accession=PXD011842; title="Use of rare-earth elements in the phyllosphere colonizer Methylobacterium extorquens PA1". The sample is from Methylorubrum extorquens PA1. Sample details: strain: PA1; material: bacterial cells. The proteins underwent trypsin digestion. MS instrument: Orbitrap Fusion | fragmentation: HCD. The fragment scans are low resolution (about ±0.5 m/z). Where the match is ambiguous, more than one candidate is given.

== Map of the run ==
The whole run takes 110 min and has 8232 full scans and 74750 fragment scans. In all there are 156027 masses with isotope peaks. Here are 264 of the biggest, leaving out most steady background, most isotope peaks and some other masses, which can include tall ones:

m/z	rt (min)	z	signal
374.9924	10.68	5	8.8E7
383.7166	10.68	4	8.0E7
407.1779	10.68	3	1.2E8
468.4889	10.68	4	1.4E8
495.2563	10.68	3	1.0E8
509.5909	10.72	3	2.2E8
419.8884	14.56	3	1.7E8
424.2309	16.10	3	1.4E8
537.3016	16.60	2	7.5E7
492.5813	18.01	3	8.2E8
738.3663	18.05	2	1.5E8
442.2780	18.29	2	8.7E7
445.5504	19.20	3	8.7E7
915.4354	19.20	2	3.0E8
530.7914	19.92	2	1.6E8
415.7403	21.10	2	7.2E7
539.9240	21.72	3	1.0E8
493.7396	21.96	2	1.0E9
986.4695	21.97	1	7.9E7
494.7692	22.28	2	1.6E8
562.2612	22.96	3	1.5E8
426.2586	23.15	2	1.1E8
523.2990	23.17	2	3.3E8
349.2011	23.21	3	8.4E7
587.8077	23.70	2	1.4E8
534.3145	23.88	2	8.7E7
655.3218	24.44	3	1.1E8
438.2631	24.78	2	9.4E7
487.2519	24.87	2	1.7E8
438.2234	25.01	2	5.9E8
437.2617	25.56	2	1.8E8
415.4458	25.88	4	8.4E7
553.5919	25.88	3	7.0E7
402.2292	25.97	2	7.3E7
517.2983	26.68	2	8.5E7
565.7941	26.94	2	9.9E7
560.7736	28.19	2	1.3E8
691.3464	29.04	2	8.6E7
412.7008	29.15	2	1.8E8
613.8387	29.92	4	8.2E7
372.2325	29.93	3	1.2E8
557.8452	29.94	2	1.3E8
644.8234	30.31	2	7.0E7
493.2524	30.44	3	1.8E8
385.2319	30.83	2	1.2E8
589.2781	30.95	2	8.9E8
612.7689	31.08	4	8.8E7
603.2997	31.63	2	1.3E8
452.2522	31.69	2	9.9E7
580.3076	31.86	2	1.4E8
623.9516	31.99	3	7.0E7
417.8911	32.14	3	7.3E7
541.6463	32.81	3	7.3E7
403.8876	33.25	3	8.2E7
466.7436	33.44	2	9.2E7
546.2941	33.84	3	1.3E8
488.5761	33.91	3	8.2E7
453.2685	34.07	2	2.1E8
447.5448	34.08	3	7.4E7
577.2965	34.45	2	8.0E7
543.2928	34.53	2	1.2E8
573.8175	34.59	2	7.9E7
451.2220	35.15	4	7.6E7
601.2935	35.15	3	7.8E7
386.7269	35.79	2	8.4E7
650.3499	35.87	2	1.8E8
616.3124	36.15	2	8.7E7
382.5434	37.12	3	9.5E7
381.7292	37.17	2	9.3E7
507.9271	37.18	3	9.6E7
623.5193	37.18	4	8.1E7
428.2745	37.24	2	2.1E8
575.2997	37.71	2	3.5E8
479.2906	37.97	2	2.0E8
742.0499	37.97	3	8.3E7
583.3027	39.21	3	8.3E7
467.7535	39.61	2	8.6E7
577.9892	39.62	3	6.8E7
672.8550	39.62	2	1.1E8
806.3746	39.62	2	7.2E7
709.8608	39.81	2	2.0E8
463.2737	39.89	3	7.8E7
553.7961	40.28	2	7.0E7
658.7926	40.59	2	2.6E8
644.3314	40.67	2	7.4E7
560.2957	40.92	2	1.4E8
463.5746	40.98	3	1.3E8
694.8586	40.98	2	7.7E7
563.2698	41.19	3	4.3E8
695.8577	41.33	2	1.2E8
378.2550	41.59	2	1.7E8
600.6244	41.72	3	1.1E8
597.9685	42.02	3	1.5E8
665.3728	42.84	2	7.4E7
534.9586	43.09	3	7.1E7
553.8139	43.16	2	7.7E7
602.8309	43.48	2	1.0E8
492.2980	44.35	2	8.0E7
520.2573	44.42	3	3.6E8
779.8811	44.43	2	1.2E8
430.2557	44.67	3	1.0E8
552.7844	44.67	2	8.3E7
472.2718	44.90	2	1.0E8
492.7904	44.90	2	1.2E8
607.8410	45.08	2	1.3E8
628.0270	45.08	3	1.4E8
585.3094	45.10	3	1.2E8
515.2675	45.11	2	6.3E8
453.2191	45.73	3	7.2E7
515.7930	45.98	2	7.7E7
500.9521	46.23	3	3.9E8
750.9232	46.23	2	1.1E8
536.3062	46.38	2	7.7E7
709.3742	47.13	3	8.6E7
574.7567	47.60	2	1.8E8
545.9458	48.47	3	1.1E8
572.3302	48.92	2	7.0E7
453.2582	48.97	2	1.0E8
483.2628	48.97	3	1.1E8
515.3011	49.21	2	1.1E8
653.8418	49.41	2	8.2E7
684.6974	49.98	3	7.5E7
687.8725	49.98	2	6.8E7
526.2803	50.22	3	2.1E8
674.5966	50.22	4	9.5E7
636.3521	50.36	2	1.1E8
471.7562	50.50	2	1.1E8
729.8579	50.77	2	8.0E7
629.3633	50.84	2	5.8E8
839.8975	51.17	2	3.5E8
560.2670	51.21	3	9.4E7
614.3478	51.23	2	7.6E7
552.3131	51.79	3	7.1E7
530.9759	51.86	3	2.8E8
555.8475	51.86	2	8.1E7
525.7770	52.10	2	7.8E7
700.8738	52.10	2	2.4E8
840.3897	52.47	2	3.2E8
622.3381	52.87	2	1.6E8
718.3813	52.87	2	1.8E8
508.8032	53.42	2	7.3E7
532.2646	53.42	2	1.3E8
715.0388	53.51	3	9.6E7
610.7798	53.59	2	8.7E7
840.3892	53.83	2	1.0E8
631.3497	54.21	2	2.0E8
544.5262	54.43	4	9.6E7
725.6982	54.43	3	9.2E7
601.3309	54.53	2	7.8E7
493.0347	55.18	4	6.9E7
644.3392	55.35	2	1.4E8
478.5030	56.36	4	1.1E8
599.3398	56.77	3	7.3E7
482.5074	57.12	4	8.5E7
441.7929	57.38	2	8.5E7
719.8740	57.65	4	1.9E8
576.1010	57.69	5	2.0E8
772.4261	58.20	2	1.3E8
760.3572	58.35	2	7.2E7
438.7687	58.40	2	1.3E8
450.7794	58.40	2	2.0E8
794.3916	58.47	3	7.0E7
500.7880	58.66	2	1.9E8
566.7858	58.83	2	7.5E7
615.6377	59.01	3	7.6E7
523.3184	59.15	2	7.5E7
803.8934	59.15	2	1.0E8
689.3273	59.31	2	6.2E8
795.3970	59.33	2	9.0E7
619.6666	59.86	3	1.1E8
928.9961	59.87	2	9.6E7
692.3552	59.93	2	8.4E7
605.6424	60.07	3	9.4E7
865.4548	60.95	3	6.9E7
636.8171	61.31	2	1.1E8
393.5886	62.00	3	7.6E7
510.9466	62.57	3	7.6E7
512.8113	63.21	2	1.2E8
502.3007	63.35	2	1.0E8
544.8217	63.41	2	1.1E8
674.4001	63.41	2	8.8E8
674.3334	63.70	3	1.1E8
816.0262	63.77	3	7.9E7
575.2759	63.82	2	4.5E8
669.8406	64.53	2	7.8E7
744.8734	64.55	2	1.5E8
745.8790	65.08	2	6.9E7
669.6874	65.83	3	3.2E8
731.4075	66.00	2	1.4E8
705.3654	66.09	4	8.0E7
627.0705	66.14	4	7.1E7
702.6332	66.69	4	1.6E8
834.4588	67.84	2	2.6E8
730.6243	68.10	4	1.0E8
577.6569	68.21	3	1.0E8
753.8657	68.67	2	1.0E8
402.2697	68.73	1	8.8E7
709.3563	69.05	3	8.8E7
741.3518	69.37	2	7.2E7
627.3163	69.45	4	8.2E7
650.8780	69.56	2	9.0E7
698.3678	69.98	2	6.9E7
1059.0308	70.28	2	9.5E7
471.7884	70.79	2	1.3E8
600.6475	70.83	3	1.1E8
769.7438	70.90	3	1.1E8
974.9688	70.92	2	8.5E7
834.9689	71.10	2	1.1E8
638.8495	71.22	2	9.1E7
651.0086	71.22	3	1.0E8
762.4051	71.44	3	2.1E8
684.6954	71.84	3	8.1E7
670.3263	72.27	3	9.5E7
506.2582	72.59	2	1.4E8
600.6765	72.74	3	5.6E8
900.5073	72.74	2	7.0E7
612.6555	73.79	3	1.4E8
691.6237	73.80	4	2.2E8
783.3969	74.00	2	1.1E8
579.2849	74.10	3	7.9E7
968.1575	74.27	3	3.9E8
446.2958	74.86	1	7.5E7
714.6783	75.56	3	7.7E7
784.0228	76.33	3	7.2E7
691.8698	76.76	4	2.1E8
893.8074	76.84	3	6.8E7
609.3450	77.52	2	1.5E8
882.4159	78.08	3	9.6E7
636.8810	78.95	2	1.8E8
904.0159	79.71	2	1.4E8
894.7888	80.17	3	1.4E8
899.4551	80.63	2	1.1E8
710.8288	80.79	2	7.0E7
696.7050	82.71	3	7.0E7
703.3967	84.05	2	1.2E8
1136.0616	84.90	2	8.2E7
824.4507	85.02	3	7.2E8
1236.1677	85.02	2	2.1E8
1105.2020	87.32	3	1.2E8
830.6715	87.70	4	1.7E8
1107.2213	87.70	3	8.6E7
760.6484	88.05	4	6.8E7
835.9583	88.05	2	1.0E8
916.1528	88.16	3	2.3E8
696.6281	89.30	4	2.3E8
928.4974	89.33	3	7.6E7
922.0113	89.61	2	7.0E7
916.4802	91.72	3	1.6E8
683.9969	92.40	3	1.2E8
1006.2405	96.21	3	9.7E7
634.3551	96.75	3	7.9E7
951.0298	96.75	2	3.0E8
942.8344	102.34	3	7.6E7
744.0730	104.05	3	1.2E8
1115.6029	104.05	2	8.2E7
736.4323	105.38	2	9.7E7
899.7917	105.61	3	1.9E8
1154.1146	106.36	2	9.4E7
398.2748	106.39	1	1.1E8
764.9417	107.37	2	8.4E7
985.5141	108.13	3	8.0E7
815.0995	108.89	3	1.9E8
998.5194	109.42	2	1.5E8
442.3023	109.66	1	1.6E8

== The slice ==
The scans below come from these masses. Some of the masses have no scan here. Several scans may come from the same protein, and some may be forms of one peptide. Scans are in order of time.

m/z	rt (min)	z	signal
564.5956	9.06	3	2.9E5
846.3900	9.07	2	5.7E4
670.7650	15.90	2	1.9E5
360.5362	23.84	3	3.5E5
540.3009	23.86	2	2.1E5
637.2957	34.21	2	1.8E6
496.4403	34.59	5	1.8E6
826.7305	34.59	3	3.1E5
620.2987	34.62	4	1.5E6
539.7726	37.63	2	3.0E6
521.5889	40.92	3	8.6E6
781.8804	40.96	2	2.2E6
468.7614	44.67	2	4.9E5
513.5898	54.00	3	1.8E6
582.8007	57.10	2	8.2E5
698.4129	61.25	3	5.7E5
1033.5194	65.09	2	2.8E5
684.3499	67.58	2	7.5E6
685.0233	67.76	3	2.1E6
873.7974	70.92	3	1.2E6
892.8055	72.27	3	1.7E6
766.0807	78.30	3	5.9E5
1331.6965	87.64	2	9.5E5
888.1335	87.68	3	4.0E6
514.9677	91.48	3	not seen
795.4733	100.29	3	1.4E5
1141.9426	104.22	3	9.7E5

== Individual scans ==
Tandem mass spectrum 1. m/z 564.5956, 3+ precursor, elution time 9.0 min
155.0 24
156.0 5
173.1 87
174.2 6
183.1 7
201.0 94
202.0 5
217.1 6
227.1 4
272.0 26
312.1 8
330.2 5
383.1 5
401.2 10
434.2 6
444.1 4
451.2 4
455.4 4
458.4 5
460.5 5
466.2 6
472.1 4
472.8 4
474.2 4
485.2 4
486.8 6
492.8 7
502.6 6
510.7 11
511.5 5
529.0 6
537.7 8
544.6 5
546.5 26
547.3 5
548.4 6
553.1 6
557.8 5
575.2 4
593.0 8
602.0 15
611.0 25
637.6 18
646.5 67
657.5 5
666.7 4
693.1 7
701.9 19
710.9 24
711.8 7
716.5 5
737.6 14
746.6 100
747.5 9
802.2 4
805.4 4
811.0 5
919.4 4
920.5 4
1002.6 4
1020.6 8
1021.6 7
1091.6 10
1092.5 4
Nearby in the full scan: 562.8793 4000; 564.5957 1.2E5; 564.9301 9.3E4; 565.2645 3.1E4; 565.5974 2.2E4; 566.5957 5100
Annotation: 434.2 -> y(4), 548.4 -> y(5) +N, 805.4 -> y(7) +EK, 919.4 -> y(8) +N, 460.5 -> y(8)^2+, 1020.6 -> y(9) +T, 510.7 -> y(9)^2+, 1091.6 -> y(10) +A, 546.5 -> y(10)^2+, 611.0 -> y(11)^2+ +E, 646.5 -> y(12)^2+ +A, 710.9 -> y(13)^2+ +E, 746.6 -> y(14)^2+ +A, 811.0 -> y(15)^2+ +E, 201.0 -> b(2) +AE, 401.2 -> b(4) +AE, 602.0 -> y(11)-H2O^2+, 701.9 -> y(13)-H2O^2+, 183.1 -> b(2)-H2O, 173.1 -> a(2), 737.6 -> b(14)^2+ or y(14)-H2O^2+, 1092.5 -> y(10) isotope
Top hit: AEAEAEATNEKNKSEA [0.99]

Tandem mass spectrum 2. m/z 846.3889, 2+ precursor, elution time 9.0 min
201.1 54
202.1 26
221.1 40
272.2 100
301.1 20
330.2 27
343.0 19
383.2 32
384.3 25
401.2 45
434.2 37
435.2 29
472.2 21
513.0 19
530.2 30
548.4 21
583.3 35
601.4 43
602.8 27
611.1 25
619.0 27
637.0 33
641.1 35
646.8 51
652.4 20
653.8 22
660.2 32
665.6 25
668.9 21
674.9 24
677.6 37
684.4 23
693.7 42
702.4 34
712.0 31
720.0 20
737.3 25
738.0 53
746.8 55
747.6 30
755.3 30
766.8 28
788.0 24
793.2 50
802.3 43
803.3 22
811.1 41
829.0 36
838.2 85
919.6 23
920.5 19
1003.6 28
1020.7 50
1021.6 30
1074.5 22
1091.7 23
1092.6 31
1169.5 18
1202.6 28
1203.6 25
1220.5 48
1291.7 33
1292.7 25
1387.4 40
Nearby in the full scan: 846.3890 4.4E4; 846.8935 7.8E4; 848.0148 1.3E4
The same neutral mass as scan 1, in a different charge state and at about the same time. The peaks in common include that scan's y(5), y(8), y(9), y(10), y(11)^2+, y(12)^2+, y(14)^2+ and y(15)^2+.
Annotation: 434.2 -> y(4), 548.4 -> y(5) +N, 919.6 -> y(8) +NEK, 1020.7 -> y(9) +T, 1091.7 -> y(10) +A, 1220.5 -> y(11) +E, 611.1 -> y(11)^2+, 1291.7 -> y(12) +A, 646.8 -> y(12)^2+, 746.8 -> y(14)^2+ +AE, 811.1 -> y(15)^2+ +E, 201.1 -> b(2) +AE, 272.2 -> b(3) +A, 401.2 -> b(4) +E, 472.2 -> b(5) +A, 601.4 -> b(6) +E, 1074.5 -> y(10)-NH3, 1202.6 -> y(11)-H2O, 383.2 -> b(4)-H2O, 583.3 -> b(6)-H2O, 755.3 -> b(8)-H2O, 737.3 -> b(14)^2+ or y(14)-H2O^2+, 1021.6 -> y(9) isotope, 1203.6 -> y(11)-H2O isotope, 1292.7 -> y(12) isotope
Top hit: AEAEAEATNEKNKSEA [0.99]

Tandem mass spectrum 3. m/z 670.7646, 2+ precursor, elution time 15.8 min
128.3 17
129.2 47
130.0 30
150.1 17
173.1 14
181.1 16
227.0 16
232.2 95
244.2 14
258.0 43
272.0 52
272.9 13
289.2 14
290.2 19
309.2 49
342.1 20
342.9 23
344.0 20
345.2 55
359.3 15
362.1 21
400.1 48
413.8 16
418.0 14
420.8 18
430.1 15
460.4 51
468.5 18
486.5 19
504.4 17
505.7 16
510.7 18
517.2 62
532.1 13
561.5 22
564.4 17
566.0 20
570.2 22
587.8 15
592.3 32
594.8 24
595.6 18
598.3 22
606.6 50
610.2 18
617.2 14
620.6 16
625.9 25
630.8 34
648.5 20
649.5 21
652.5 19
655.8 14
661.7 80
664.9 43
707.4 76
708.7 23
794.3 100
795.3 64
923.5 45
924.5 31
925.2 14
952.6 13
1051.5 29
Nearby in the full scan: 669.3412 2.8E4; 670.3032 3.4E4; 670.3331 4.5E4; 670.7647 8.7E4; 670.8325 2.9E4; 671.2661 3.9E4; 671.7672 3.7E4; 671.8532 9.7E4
Annotation: 232.2 -> y(2) +GR, 345.2 -> y(3) +I, 460.4 -> y(4) +D, 707.4 -> y(6) +SC[+57.0215], 794.3 -> y(7) +S, 923.5 -> y(8) +E, 1051.5 -> y(9) +Q, 606.6 -> y(10)^2+ +C[+57.0215], 290.2 -> b(2) +EC[+57.0215], 400.1 -> b(3)-H2O, 617.2 -> b(5)-NH3, 661.7 -> parent-H2O^2+, 795.3 -> y(7) isotope, 924.5 -> y(8) isotope
Top hit: EC[+57.0215]QESSC[+57.0215]DIGR [0.99]

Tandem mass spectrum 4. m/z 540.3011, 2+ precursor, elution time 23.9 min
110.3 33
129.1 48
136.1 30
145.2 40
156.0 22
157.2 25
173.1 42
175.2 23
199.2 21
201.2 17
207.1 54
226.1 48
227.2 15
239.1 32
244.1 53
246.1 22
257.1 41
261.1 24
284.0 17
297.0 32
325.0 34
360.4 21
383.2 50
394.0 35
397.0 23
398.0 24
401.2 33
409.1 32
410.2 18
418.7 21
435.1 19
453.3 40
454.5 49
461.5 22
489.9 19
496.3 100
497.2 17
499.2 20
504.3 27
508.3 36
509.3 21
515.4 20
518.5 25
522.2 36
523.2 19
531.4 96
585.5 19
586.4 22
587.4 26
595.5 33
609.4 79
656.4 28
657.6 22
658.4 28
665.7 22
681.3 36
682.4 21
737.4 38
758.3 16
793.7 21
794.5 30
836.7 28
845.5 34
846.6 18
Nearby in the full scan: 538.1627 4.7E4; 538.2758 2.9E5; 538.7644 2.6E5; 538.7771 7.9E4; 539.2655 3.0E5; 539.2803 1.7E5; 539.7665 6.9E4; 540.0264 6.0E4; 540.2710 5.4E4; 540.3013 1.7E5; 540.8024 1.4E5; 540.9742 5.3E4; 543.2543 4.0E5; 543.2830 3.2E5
Annotation: 175.2 -> y(1) +R, 246.1 -> y(2) +A, 383.2 -> y(3) +H, 496.3 -> y(4) +L, 609.4 -> y(5) +I, 737.4 -> y(6) +Q, 418.7 -> y(7)^2+ +V, 244.1 -> b(2) +EN, 157.2 -> y(1)-H2O, 226.1 -> b(2)-H2O, 531.4 -> parent-H2O^2+, 497.2 -> y(4) isotope
Top hit: ENVQILHAR [0.98]

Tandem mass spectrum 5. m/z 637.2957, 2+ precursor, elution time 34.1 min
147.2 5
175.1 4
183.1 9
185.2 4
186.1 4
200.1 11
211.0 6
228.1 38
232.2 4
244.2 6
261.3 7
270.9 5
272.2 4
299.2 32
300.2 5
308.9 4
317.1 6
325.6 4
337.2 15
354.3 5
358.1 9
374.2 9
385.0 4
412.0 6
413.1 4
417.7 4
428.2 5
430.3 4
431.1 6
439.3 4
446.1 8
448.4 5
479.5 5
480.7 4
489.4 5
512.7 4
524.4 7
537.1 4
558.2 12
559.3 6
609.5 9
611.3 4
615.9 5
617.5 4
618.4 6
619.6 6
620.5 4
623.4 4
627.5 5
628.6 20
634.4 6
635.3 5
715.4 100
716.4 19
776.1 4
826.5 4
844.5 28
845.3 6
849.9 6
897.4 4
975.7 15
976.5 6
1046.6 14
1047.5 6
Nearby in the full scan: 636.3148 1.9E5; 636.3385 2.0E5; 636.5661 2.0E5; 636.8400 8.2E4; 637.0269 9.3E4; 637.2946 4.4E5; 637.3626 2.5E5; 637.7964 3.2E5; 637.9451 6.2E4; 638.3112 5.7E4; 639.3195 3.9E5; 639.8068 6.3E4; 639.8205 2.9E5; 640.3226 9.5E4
Annotation: 175.1 -> y(1) +R, 232.2 -> y(2) +G, 374.2 -> y(4) +AA, 489.4 -> y(5) +D, 618.4 -> y(6) +E, 715.4 -> y(7) +P, 358.1 -> y(7)^2+, 844.5 -> y(8) +E, 975.7 -> y(9) +M, 1046.6 -> y(10) +A, 228.1 -> b(2) +LN, 299.2 -> b(3) +A, 430.3 -> b(4) +M, 826.5 -> y(8)-H2O, 211.0 -> b(2)-NH3, 200.1 -> a(2), 628.6 -> parent-H2O^2+, 716.4 -> y(7) isotope, 845.3 -> y(8) isotope, 976.5 -> y(9) isotope, 1047.5 -> y(10) isotope
Top hit: LNAMEPEDAAGR [0.99]

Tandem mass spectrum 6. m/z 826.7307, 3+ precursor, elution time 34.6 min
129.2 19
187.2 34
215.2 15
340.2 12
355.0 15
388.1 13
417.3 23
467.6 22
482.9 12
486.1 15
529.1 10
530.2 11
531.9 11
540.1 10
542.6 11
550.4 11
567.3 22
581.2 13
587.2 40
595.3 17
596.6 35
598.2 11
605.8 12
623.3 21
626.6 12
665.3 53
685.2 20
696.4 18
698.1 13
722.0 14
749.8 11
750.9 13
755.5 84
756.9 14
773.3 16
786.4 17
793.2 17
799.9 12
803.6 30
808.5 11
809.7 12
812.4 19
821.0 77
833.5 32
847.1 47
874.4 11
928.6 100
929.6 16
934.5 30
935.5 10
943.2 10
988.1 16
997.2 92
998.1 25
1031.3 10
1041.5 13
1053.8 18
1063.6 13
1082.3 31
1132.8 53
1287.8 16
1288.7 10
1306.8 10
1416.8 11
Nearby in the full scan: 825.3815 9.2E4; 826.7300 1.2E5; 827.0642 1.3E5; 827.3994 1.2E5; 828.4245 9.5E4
Annotation: 567.3 -> y(4), 696.4 -> y(5) +E, 833.5 -> y(6) +H, 417.3 -> y(6)^2+, 934.5 -> y(7) +T, 531.9 -> y(8)^2+ +K, 596.6 -> y(9)^2+ +E, 1306.8 -> y(10) +D, 803.6 -> y(13)^2+ +PAM, 847.1 -> y(14)^2+ +S, 928.6 -> y(15)^2+ +Y, 997.2 -> y(16)^2+ +H, 665.3 -> y(16)^3+, 1053.8 -> y(17)^2+ +L, 1082.3 -> y(18)^2+ +G, 722.0 -> y(18)^3+, 1132.8 -> y(19)^2+ +T, 793.2 -> y(20)^3+ +L, 215.2 -> b(2) +TL, 623.3 -> b(6), 786.4 -> b(7) +Y, 1041.5 -> b(10) +SPA, 587.2 -> b(11)^2+ +M, 1287.8 -> b(12) +D, 1416.8 -> b(13) +E, 773.3 -> b(14)^2+ +K, 988.1 -> y(16)-H2O^2+, 187.2 -> a(2), 595.3 -> b(16)^3+ or a(6), 821.0 -> parent-H2O^3+, 935.5 -> y(7) isotope, 1288.7 -> b(12) isotope
Top hit: TLTGLHYSPAMDEKTHEQTYR [0.99]

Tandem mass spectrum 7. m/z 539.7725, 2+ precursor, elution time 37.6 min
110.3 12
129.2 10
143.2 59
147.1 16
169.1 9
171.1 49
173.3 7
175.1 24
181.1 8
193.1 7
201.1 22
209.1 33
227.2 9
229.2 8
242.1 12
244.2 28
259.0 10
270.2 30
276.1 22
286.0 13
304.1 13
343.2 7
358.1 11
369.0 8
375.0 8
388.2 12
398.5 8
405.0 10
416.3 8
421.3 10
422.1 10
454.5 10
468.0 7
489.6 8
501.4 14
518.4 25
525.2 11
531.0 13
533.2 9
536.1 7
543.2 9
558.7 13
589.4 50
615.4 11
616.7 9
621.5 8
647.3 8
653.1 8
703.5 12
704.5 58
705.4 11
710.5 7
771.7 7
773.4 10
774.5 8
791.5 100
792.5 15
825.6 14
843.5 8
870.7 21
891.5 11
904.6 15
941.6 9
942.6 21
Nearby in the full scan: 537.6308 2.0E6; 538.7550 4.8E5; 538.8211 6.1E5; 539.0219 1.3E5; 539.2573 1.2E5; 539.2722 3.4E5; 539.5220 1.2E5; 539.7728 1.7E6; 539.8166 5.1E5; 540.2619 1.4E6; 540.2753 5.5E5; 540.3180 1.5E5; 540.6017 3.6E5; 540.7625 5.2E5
Annotation: 276.1 -> y(2) +TR, 405.0 -> y(3) +E, 518.4 -> y(4) +I, 589.4 -> y(5) +A, 704.5 -> y(6) +D, 791.5 -> y(7) +S, 375.0 -> b(4), 388.2 -> y(3)-NH3, 501.4 -> y(4)-NH3, 773.4 -> y(7)-H2O, 270.2 -> b(3)-H2O, 543.2 -> b(6)-H2O, 147.1 -> a(2), 175.1 -> b(2) or y(1), 904.6 -> y(8) or b(9), 531.0 -> parent-H2O^2+, 705.4 -> y(6) isotope, 792.5 -> y(7) isotope
Top hit: SSISDAIETR [0.99]

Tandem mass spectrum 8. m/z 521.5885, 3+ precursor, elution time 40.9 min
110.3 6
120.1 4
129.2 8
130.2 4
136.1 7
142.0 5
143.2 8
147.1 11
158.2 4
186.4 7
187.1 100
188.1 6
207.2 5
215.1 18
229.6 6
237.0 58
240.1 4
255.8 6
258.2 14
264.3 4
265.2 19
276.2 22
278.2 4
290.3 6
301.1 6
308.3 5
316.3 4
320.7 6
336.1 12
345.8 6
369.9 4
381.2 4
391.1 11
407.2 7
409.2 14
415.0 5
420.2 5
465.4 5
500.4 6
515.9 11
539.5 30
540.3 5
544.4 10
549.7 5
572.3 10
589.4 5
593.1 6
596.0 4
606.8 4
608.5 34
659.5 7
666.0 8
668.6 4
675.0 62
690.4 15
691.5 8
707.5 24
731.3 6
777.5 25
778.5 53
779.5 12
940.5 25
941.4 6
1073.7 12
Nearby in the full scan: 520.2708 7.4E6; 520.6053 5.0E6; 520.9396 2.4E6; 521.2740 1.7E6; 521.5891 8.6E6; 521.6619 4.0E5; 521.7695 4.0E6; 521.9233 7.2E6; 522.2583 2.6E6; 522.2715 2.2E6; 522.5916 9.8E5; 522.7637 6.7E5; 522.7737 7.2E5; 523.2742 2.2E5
Against scan 6, this peptide measures about 915.43 Da lighter. Shared peaks include that scan's b(2). Shifted by that mass, divided by the ion's charge: that scan's y(10) to 391.1 (y(3) here), y(13)^2+ to 345.8 (y(6)^2+ here), y(16)^2+ to 539.5 (y(9)^2+ here), y(17)^2+ to 596.0 (y(10)^2+ here), y(19)^2+ to 675.0 (y(12)^2+ here).
Annotation: 147.1 -> y(1) +K, 276.2 -> y(2) +E, 391.1 -> y(3) +D, 690.4 -> y(6) +PAM, 345.8 -> y(6)^2+, 777.5 -> y(7) +S, 940.5 -> y(8) +Y, 539.5 -> y(9)^2+ +H, 596.0 -> y(10)^2+ +L, 675.0 -> y(12)^2+ +TG, 215.1 -> b(2) +TL, 316.3 -> b(3) +T, 129.2 -> y(1)-H2O, 258.2 -> y(2)-H2O, 187.1 -> a(2), 515.9 -> parent-H2O^3+, 136.1 -> Y immonium, 691.5 -> y(6) isotope, 941.4 -> y(8) isotope
Top hit: TLTGLHYSPAMDEK [0.99]

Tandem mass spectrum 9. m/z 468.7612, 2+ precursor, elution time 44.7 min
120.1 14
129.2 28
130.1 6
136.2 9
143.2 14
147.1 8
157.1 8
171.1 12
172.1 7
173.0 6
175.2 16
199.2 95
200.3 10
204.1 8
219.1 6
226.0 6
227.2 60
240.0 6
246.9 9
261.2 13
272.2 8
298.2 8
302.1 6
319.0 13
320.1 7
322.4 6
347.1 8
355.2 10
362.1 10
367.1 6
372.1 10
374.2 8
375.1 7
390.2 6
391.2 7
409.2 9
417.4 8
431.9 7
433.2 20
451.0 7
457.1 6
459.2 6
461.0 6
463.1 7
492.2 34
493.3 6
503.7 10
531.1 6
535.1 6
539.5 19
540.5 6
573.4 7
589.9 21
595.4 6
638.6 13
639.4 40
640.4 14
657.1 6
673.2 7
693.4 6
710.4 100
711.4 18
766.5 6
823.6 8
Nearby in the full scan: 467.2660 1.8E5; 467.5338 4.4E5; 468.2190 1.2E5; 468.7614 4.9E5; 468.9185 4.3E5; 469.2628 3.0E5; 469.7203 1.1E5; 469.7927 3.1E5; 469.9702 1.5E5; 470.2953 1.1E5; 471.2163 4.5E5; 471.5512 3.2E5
Annotation: 175.2 -> y(1) +R, 391.2 -> y(3) +SE, 492.2 -> y(4) +T, 246.9 -> y(4)^2+, 639.4 -> y(5) +F, 710.4 -> y(6) +A, 823.6 -> y(7) +L, 227.2 -> b(2) +LL, 298.2 -> b(3) +A, 157.1 -> y(1)-H2O, 374.2 -> y(3)-NH3, 693.4 -> y(6)-NH3, 199.2 -> a(2), 120.1 -> F immonium, 493.3 -> y(4) isotope, 640.4 -> y(5) isotope, 711.4 -> y(6) isotope
Top hit: LLAFTSER [0.99]

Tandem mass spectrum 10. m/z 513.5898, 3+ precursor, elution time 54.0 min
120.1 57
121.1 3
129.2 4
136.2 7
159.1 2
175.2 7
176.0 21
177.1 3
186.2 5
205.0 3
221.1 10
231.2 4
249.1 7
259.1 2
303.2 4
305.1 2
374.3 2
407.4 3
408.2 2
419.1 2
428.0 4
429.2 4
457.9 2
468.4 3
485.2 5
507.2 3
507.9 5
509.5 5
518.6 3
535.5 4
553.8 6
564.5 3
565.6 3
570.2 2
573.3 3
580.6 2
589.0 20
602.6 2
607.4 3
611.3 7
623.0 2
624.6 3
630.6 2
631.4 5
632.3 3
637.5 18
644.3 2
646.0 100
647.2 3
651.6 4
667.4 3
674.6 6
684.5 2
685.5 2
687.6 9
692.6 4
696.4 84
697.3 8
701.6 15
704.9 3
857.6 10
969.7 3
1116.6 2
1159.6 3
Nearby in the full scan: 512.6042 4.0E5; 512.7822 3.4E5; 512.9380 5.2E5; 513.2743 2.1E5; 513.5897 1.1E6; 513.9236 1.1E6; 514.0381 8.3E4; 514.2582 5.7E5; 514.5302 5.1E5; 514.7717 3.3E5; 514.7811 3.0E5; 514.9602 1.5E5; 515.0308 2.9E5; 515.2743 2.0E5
Annotation: no ion series assigned
Top hit: none found

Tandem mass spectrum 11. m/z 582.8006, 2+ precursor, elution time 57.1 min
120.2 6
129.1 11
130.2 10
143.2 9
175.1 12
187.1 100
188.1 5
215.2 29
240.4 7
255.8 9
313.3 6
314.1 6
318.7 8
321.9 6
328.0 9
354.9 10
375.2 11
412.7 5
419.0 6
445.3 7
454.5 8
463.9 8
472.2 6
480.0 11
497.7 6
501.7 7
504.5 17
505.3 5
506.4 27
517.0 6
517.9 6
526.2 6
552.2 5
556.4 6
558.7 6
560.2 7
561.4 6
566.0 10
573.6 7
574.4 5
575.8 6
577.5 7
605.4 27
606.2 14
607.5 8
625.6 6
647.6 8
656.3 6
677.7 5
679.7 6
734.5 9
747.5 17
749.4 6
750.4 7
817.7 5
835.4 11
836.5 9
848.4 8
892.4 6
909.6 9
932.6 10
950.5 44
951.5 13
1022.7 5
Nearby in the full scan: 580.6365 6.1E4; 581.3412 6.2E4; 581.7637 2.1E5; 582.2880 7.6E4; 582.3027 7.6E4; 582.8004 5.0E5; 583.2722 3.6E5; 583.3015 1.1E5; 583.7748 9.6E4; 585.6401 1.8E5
Annotation: 175.1 -> y(1) +R, 375.2 -> y(3) +SL, 506.4 -> y(4) +M, 605.4 -> y(5) +V, 734.5 -> y(6) +E, 835.4 -> y(7) +T, 950.5 -> y(8) +D, 215.2 -> b(2) +TL, 560.2 -> b(5) +DTE, 187.1 -> a(2), 606.2 -> y(5) isotope, 951.5 -> y(8) isotope
Top hit: TLDTEVMSLR [0.99]

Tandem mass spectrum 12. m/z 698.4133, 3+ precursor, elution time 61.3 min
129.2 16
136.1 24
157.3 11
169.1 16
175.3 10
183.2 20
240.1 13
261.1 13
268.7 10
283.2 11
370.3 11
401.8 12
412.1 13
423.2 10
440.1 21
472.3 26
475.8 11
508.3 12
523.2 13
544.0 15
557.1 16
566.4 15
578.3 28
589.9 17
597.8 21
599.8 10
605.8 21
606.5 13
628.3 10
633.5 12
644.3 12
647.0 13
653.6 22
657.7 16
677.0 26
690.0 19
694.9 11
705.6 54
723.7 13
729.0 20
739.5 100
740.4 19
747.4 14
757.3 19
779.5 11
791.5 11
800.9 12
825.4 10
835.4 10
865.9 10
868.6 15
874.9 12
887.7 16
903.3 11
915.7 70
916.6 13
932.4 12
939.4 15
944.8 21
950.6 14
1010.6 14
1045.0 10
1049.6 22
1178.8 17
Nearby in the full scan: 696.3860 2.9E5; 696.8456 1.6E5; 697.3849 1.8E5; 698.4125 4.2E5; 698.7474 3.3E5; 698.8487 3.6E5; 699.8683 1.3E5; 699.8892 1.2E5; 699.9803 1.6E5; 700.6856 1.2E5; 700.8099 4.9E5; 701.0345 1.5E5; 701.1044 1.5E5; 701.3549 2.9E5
Annotation: 175.3 -> y(1) +R, 472.3 -> y(4) +PSI, 739.5 -> y(7) +PAV, 868.6 -> y(8) +E, 1010.6 -> y(10) +AA, 1178.8 -> y(12) +PA, 589.9 -> y(12)^2+, 694.9 -> y(14)^2+ +PI, 705.6 -> b(7), 401.8 -> b(8)^2+ +P, 915.7 -> b(9) +I, 578.3 -> b(12)^2+ +PAA, 606.5 -> a(6), 740.4 -> y(7) isotope, 916.6 -> b(9) isotope
Top hit: VLRPAPAPIPAAAEPAVPSIR [0.98]

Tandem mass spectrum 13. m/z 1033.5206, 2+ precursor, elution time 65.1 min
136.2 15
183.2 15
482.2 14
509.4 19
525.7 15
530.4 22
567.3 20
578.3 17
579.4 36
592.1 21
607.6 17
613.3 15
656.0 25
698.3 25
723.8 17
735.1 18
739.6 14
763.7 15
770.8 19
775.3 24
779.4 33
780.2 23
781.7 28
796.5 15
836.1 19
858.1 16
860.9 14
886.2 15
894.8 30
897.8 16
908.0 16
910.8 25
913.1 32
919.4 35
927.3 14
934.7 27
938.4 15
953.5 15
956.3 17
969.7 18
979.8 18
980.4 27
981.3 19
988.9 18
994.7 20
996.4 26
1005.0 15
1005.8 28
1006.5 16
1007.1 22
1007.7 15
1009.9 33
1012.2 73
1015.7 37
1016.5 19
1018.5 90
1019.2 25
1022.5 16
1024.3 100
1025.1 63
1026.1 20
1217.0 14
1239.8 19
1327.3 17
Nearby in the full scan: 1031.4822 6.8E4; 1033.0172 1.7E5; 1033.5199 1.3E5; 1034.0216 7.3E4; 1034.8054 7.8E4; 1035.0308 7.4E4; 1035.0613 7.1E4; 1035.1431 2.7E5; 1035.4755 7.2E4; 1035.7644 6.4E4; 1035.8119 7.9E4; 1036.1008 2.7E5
Annotation: no ion series assigned
Top hit: unassigned

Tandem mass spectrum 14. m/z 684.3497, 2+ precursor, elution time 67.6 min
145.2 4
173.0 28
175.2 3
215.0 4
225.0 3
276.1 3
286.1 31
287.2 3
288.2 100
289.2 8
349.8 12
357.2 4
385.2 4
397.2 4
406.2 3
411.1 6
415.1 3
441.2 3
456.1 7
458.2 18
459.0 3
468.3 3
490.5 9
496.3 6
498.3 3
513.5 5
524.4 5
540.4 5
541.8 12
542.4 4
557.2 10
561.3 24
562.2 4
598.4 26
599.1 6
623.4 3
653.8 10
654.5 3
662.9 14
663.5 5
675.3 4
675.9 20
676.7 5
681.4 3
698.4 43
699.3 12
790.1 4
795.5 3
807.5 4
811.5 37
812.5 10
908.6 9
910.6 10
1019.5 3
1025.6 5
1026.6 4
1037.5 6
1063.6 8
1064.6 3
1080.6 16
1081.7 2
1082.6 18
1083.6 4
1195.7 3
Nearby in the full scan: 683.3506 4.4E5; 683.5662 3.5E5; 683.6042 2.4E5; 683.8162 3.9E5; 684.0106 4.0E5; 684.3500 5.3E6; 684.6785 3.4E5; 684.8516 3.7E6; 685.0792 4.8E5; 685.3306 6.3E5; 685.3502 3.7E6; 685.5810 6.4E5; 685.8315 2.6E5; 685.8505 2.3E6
Annotation: 175.2 -> y(1) +R, 288.2 -> y(2) +L, 490.5 -> y(4) +SD, 561.3 -> y(5) +A, 698.4 -> y(6) +H, 349.8 -> y(6)^2+, 811.5 -> y(7) +I, 406.2 -> y(7)^2+, 910.6 -> y(8) +V, 1025.6 -> y(9) +D, 1082.6 -> y(10) +G, 541.8 -> y(10)^2+, 1195.7 -> y(11) +I, 598.4 -> y(11)^2+, 173.0 -> b(1) +[+43.0058]-E, 286.1 -> b(2) +I, 458.2 -> b(4) +GD, 557.2 -> b(5) +V, 807.5 -> b(7) +IH, 1080.6 -> b(10) +ASD, 385.2 -> y(3)-H2O, 681.4 -> y(6)-NH3, 145.2 -> a(1), 459.0 -> b(4) isotope, 562.2 -> y(5) isotope, 699.3 -> y(6) isotope, 812.5 -> y(7) isotope, 1026.6 -> y(9) isotope, 1081.7 -> b(10) isotope, 1083.6 -> y(10) isotope
Top hit: [+43.0058]-EIGDVIHASDLR [0.90]

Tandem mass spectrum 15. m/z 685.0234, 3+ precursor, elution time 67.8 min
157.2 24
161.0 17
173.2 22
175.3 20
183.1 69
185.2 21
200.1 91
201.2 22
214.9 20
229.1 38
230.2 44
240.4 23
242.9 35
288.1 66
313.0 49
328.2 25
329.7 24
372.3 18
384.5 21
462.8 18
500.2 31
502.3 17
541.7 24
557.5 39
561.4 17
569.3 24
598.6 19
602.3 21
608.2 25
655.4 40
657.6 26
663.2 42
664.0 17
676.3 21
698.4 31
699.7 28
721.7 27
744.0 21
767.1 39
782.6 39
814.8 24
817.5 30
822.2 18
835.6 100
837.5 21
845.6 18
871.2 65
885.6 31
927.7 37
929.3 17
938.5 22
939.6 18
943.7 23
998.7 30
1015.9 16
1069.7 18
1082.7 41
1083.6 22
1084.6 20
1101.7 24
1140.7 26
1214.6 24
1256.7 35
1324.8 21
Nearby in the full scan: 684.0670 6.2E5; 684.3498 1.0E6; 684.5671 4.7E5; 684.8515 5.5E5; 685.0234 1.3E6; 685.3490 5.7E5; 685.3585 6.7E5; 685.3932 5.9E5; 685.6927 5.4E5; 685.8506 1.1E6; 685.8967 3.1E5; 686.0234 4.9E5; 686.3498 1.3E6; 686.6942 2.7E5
Annotation: 175.3 -> y(1) +R, 500.2 -> y(4) +PLD, 837.5 -> y(7) +AEH, 938.5 -> y(8) +T, 1214.6 -> y(10) +LY, 608.2 -> y(10)^2+, 721.7 -> y(12)^2+ +VQ, 835.6 -> y(14)^2+ +PM, 557.5 -> y(14)^3+, 871.2 -> y(15)^2+ +A, 927.7 -> y(16)^2+ +I, 200.1 -> b(2) +AQ, 313.0 -> b(3) +I, 157.2 -> b(3)^2+ or y(1)-H2O
Top hit: AQIAPMVQLYTAEHPLDR [0.99]

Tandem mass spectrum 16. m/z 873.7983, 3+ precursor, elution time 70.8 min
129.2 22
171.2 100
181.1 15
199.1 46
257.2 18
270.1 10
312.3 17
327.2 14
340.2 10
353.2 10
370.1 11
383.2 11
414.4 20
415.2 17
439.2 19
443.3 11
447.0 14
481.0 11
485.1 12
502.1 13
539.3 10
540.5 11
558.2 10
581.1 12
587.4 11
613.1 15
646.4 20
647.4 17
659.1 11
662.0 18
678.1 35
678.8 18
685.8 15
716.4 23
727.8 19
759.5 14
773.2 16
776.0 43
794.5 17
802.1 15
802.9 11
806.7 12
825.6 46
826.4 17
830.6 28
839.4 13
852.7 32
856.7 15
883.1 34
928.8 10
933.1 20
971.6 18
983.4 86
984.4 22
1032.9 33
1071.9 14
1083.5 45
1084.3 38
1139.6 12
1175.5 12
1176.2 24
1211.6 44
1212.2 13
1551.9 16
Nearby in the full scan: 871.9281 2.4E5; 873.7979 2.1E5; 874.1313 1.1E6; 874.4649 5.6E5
Annotation: 414.4 -> y(4), 971.6 -> y(9), 678.1 -> y(12)^2+ +HFV, 727.8 -> y(13)^2+ +V, 776.0 -> y(14)^2+ +P, 883.1 -> y(16)^2+ +DV, 983.4 -> y(18)^2+ +TV, 1032.9 -> y(19)^2+ +V, 1083.5 -> y(20)^2+ +T, 1175.5 -> y(22)^2+ +GQ, 1211.6 -> y(23)^2+ +A, 199.1 -> b(2) +VV, 270.1 -> b(3) +A, 327.2 -> b(4) +G, 129.2 -> y(1)-H2O, 839.4 -> y(8)-H2O, 539.3 -> b(6)-NH3, 171.2 -> a(2)
Top hit: VVAGQTVTVDVPVHFVNEDQAPGIK [0.99]

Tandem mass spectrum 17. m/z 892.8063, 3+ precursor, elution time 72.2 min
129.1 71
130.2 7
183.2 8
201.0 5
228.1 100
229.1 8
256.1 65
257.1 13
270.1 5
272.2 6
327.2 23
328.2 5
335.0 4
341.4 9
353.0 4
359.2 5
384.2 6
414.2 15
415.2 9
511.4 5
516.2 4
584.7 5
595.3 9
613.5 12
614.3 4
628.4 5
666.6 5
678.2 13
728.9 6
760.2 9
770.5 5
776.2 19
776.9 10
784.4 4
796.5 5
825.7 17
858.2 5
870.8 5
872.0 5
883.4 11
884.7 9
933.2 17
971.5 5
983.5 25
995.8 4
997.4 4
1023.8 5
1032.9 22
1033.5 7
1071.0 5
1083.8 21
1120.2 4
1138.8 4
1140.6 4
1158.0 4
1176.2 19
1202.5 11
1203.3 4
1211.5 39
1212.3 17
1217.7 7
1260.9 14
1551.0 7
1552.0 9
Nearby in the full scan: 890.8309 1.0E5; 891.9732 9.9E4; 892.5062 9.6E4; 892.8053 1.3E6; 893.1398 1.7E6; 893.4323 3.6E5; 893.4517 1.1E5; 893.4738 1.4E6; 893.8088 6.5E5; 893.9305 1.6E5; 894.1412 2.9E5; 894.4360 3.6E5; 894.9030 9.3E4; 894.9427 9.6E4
Relative to scan 16, the neutral mass is about 57.02 Da heavier. The peaks in common include scan 16's y(4), y(9), y(12)^2+, y(14)^2+, y(16)^2+ and y(23)^2+. Shifted by that mass: scan 16's b(2) to 256.1, b(3) to 327.2, b(4) to 384.2.
Annotation: 414.2 -> y(4), 971.5 -> y(9), 1217.7 -> y(11) +FV, 678.2 -> y(12)^2+ +H, 1551.0 -> y(14) +PV, 776.2 -> y(14)^2+, 825.7 -> y(15)^2+ +V, 883.4 -> y(16)^2+ +D, 784.4 -> y(22)^3+, 1211.5 -> y(23)^2+ +A, 1260.9 -> y(24)^2+ +V, 256.1 -> b(2) +[+57.0215]-VV, 327.2 -> b(3) +A, 384.2 -> b(4) +G, 796.5 -> b(8)-NH3, 228.1 -> a(2), 129.1 -> a(1) or y(1)-H2O, 595.3 -> b(6)-H2O or y(6)-H2O, 613.5 -> y(6) or b(6), 1032.9 -> y(19)^2+ or b(19)^2+, 1202.5 -> y(23)-H2O^2+ or y(23)-NH3^2+
Top hit: [+57.0215]-VVAGQTVTVDVPVHFVNEDQAPGIK [0.85]

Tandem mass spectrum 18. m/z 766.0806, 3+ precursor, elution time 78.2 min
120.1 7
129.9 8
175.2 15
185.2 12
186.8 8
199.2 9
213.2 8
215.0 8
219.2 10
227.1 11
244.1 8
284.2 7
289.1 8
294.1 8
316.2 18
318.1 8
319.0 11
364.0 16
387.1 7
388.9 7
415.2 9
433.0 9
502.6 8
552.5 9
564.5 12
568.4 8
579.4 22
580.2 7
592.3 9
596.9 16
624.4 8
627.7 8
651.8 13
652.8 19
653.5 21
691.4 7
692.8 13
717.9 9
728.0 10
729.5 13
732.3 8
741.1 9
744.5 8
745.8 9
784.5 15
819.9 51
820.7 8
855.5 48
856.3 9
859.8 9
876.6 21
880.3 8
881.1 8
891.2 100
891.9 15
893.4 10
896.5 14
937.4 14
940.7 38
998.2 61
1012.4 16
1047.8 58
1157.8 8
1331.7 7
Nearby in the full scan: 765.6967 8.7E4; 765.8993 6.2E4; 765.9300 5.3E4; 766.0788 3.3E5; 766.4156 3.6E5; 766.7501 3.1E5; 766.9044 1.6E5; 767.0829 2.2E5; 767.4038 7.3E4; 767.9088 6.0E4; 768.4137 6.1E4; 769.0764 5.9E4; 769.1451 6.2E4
Annotation: 175.2 -> y(1) +R, 289.1 -> y(3) +GG, 592.3 -> y(12)^2+, 728.0 -> y(15)^2+ +AEA, 819.9 -> y(17)^2+ +AL, 855.5 -> y(18)^2+ +A, 891.2 -> y(19)^2+ +A, 940.7 -> y(20)^2+ +V, 998.2 -> y(21)^2+ +D, 1047.8 -> y(22)^2+ +V, 294.1 -> b(6)^2+, 729.5 -> b(8) +AA, 215.0 -> y(2)-NH3, 185.2 -> b(2)-H2O, 284.2 -> b(3)-H2O, 627.7 -> y(13)^2+ or y(20)^3+, 692.8 -> y(14)^2+ or y(22)-H2O^3+, 784.5 -> y(16)^2+ or y(8)-H2O
Top hit: TTVDVAAALAEAGARPLVATEGGR [0.99]

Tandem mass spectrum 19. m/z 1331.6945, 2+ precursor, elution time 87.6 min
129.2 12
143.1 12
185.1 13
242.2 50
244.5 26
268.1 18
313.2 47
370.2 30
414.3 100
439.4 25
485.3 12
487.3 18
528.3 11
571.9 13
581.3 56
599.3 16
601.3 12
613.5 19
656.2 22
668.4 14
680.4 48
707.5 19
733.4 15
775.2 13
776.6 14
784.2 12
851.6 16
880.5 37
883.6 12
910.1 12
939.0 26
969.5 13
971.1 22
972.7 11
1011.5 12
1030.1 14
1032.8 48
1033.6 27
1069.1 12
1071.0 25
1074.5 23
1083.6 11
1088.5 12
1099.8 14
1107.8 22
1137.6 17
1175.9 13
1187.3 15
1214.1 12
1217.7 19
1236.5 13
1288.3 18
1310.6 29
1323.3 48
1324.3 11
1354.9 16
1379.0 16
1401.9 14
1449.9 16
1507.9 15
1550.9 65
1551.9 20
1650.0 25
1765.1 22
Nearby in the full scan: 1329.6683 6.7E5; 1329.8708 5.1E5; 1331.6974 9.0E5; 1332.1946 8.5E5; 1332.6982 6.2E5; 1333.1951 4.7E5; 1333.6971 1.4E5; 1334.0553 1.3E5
Relative to scan 17, the neutral mass is about 14.02 Da lighter. Shared peaks include scan 17's y(4), y(11) and y(14). Moved by the same mass: that scan's b(2) to 242.2, b(3) to 313.2, b(4) to 370.2.
Annotation: 414.3 -> y(4), 485.3 -> y(5) +A, 613.5 -> y(6) +Q, 1217.7 -> y(11), 1550.9 -> y(14) +PVH, 1650.0 -> y(15) +V, 1765.1 -> y(16) +D, 1032.8 -> y(19)^2+ +VTV, 1175.9 -> y(22)^2+ +GQT, 143.1 -> b(1) +[+43.0058]-V, 242.2 -> b(2) +V, 313.2 -> b(3) +A, 370.2 -> b(4) +G, 599.3 -> b(6) +QT, 129.2 -> y(1)-H2O, 581.3 -> b(6)-H2O, 680.4 -> b(7)-H2O, 880.5 -> b(9)-H2O, 1551.9 -> y(14) isotope
Top hit: [+43.0058]-VVAGQTVTVDVPVHFVNEDQAPGIK [0.90]

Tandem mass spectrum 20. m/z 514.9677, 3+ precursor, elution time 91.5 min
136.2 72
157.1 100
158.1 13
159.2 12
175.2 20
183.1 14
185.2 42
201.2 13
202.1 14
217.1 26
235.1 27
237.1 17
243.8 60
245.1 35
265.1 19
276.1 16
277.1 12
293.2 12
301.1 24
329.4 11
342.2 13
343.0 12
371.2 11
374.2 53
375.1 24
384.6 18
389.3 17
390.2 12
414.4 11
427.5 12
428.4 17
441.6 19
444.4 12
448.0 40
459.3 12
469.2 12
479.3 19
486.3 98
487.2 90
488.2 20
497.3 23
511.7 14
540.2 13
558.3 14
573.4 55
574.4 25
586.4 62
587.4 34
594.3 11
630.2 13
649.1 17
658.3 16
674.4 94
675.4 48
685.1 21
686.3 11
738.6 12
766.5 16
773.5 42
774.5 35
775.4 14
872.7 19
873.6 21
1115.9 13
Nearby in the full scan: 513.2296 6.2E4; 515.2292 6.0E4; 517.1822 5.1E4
Annotation: 175.2 -> y(1) +R, 276.1 -> y(2) +T, 389.3 -> y(3) +L, 486.3 -> y(4) +P, 243.8 -> y(4)^2+, 573.4 -> y(5) +S, 674.4 -> y(6) +T, 773.5 -> y(7) +V, 872.7 -> y(8) +V, 185.2 -> b(2) +AI, 685.1 -> b(13)^2+, 157.1 -> a(2) or y(1)-H2O, 558.3 -> b(5) or y(10)^2+, 574.4 -> y(5) isotope, 675.4 -> y(6) isotope
Top hit: AIPFELVVTSPLTR [0.99]

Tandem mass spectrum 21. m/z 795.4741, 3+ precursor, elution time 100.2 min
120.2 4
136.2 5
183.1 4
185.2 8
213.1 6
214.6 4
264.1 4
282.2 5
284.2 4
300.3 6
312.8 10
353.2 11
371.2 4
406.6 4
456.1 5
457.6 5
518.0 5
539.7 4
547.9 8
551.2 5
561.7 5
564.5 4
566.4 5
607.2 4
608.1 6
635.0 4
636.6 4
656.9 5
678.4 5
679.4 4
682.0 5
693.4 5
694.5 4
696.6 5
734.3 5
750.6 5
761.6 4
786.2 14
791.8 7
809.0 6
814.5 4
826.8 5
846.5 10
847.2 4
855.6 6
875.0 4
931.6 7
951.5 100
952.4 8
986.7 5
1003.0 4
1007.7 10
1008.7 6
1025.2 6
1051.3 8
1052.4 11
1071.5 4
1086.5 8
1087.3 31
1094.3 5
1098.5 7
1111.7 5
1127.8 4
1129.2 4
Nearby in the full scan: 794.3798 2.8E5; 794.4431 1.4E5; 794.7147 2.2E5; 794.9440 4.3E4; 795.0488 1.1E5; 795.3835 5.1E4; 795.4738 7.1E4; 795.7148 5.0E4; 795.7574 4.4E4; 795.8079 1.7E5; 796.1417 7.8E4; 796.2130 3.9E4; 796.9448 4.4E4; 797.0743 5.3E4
Annotation: 1007.7 -> y(10), 696.6 -> y(14)^2+, 951.5 -> y(19)^2+, 1051.3 -> y(21)^2+ +SL, 213.1 -> b(2) +VI, 284.2 -> b(3) +A, 371.2 -> b(4) +S, 353.2 -> b(4)-H2O, 185.2 -> a(2), 1008.7 -> y(10) isotope
Top hit: VIASLPLGIEGVLDAGLPARLPGR [0.90]

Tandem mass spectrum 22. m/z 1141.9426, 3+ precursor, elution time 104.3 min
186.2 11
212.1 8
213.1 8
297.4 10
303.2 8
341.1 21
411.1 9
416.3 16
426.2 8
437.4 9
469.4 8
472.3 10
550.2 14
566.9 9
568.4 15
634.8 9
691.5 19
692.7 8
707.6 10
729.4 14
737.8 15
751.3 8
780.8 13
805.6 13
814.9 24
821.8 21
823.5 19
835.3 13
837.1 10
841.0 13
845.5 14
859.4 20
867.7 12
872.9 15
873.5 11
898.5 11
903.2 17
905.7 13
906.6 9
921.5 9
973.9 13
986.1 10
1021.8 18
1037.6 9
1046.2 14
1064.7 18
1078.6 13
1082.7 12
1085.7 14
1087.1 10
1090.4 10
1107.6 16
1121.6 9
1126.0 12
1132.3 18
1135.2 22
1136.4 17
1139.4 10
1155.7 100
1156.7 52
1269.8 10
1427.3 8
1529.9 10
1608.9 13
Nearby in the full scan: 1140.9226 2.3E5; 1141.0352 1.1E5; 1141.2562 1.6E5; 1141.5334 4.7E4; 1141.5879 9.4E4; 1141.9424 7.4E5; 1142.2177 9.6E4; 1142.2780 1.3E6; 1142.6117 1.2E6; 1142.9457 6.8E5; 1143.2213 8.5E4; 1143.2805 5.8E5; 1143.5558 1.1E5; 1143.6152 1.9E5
Annotation: 303.2 -> y(3) +AGR, 416.3 -> y(4) +L, 472.3 -> y(9)^2+, 1155.7 -> y(11) +PD, 1608.9 -> y(15), 297.4 -> b(3) +[-17.0265]-QKG, 568.4 -> b(6) +GTL, 823.5 -> b(16)^2+, 1078.6 -> b(21)^2+, 1135.2 -> b(22)^2+ +I, 1085.7 -> b(11)-NH3, 212.1 -> a(2), 1156.7 -> y(11) isotope
Top hit: [-17.0265]-QKGGTLNVALHTLSLEVAPDQIPDAIEVDLAGR [0.90]

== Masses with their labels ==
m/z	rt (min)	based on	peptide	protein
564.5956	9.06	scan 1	AEAEAEATNEKNKSEA	rplY
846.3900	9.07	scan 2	AEAEAEATNEKNKSEA	rplY
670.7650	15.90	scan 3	EC[+57.0215]QESSC[+57.0215]DIGR	Histidine phosphatase family protein (A0A1S1P4H4)
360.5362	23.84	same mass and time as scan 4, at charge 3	ENVQILHAR	Glycosyltransferase family 4 protein (A0AAX3WNB9)
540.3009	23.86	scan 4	ENVQILHAR	Glycosyltransferase family 4 protein (A0AAX3WNB9)
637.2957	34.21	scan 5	LNAMEPEDAAGR	maa
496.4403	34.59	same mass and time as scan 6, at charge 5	TLTGLHYSPAMDEKTHEQTYR	Aa3-type cytochrome c oxidase subunit IV (A0A1S1P851)
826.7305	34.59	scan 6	TLTGLHYSPAMDEKTHEQTYR	Aa3-type cytochrome c oxidase subunit IV (A0A1S1P851)
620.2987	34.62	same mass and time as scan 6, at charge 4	TLTGLHYSPAMDEKTHEQTYR	Aa3-type cytochrome c oxidase subunit IV (A0A1S1P851)
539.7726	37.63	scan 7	SSISDAIETR	Methyltransferase type 12 (A0AAX3WAE4)
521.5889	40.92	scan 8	TLTGLHYSPAMDEK	Aa3-type cytochrome c oxidase subunit IV (A0A1S1P851)
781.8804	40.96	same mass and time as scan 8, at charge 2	TLTGLHYSPAMDEK	Aa3-type cytochrome c oxidase subunit IV (A0A1S1P851)
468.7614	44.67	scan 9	LLAFTSER	Crp/Fnr family transcriptional regulator (A0A1S1P8M8)
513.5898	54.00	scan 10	not assigned	-
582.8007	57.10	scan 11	TLDTEVMSLR	Crp/Fnr family transcriptional regulator (A0A1S1P8M8)
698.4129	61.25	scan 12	VLRPAPAPIPAAAEPAVPSIR	Putative type I secretion system ATPase (A0A1P8QTH4)
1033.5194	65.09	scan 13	not assigned	-
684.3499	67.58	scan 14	[+43.0058]-EIGDVIHASDLR	rplY
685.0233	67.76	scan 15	AQIAPMVQLYTAEHPLDR	maa
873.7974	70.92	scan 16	VVAGQTVTVDVPVHFVNEDQAPGIK	rplY
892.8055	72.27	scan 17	[+57.0215]-VVAGQTVTVDVPVHFVNEDQAPGIK	rplY
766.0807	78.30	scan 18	TTVDVAAALAEAGARPLVATEGGR	Glycosyltransferase family 4 protein (A0AAX3WNB9)
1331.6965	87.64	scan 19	[+43.0058]-VVAGQTVTVDVPVHFVNEDQAPGIK	rplY
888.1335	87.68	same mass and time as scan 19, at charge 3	[+43.0058]-VVAGQTVTVDVPVHFVNEDQAPGIK	rplY
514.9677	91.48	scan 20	AIPFELVVTSPLTR	Histidine phosphatase family protein (A0A1S1P4H4)
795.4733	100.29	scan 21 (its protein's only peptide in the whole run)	VIASLPLGIEGVLDAGLPARLPGR	lnt (rests on one peptide)
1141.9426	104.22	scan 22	[-17.0265]-QKGGTLNVALHTLSLEVAPDQIPDAIEVDLAGR	rplY

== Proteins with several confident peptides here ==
- Scans 1, 2, 14, 16, 17, 19 and 22: 4 peptides of Large ribosomal subunit protein bL25 (rplY, A9W5L4, Methylorubrum extorquens). These scans cover residues 97-166 and 213-228 of its 228 residues.
- Scans 3 and 20: 2 peptides of Histidine phosphatase family protein (BK022_15065, A0A1S1P4H4, Methylorubrum extorquens). These scans cover residues 57-70 and 96-106 of its 203 residues.
- Scans 4 and 18: 2 peptides of Glycosyltransferase family 4 protein (KEC54_09310, A0AAX3WNB9, Methylorubrum extorquens). These scans cover residues 39-62 and 101-109 of its 409 residues.
- Scans 5 and 15: 2 peptides of Nodulation protein L (maa, A0A1S1NW61, Methylorubrum extorquens). These scans cover residues 36-47 and 102-119 of its 187 residues.
- Scans 6 and 8: 2 peptides of Aa3-type cytochrome c oxidase subunit IV (BK022_05950, A0A1S1P851, Methylorubrum extorquens). These scans cover residues 6-26 of its 97 residues.
- Scans 9 and 11: 2 peptides of Crp/Fnr family transcriptional regulator (BK022_05100, A0A1S1P8M8, Methylorubrum extorquens). These scans cover residues 2-11 and 26-33 of its 149 residues.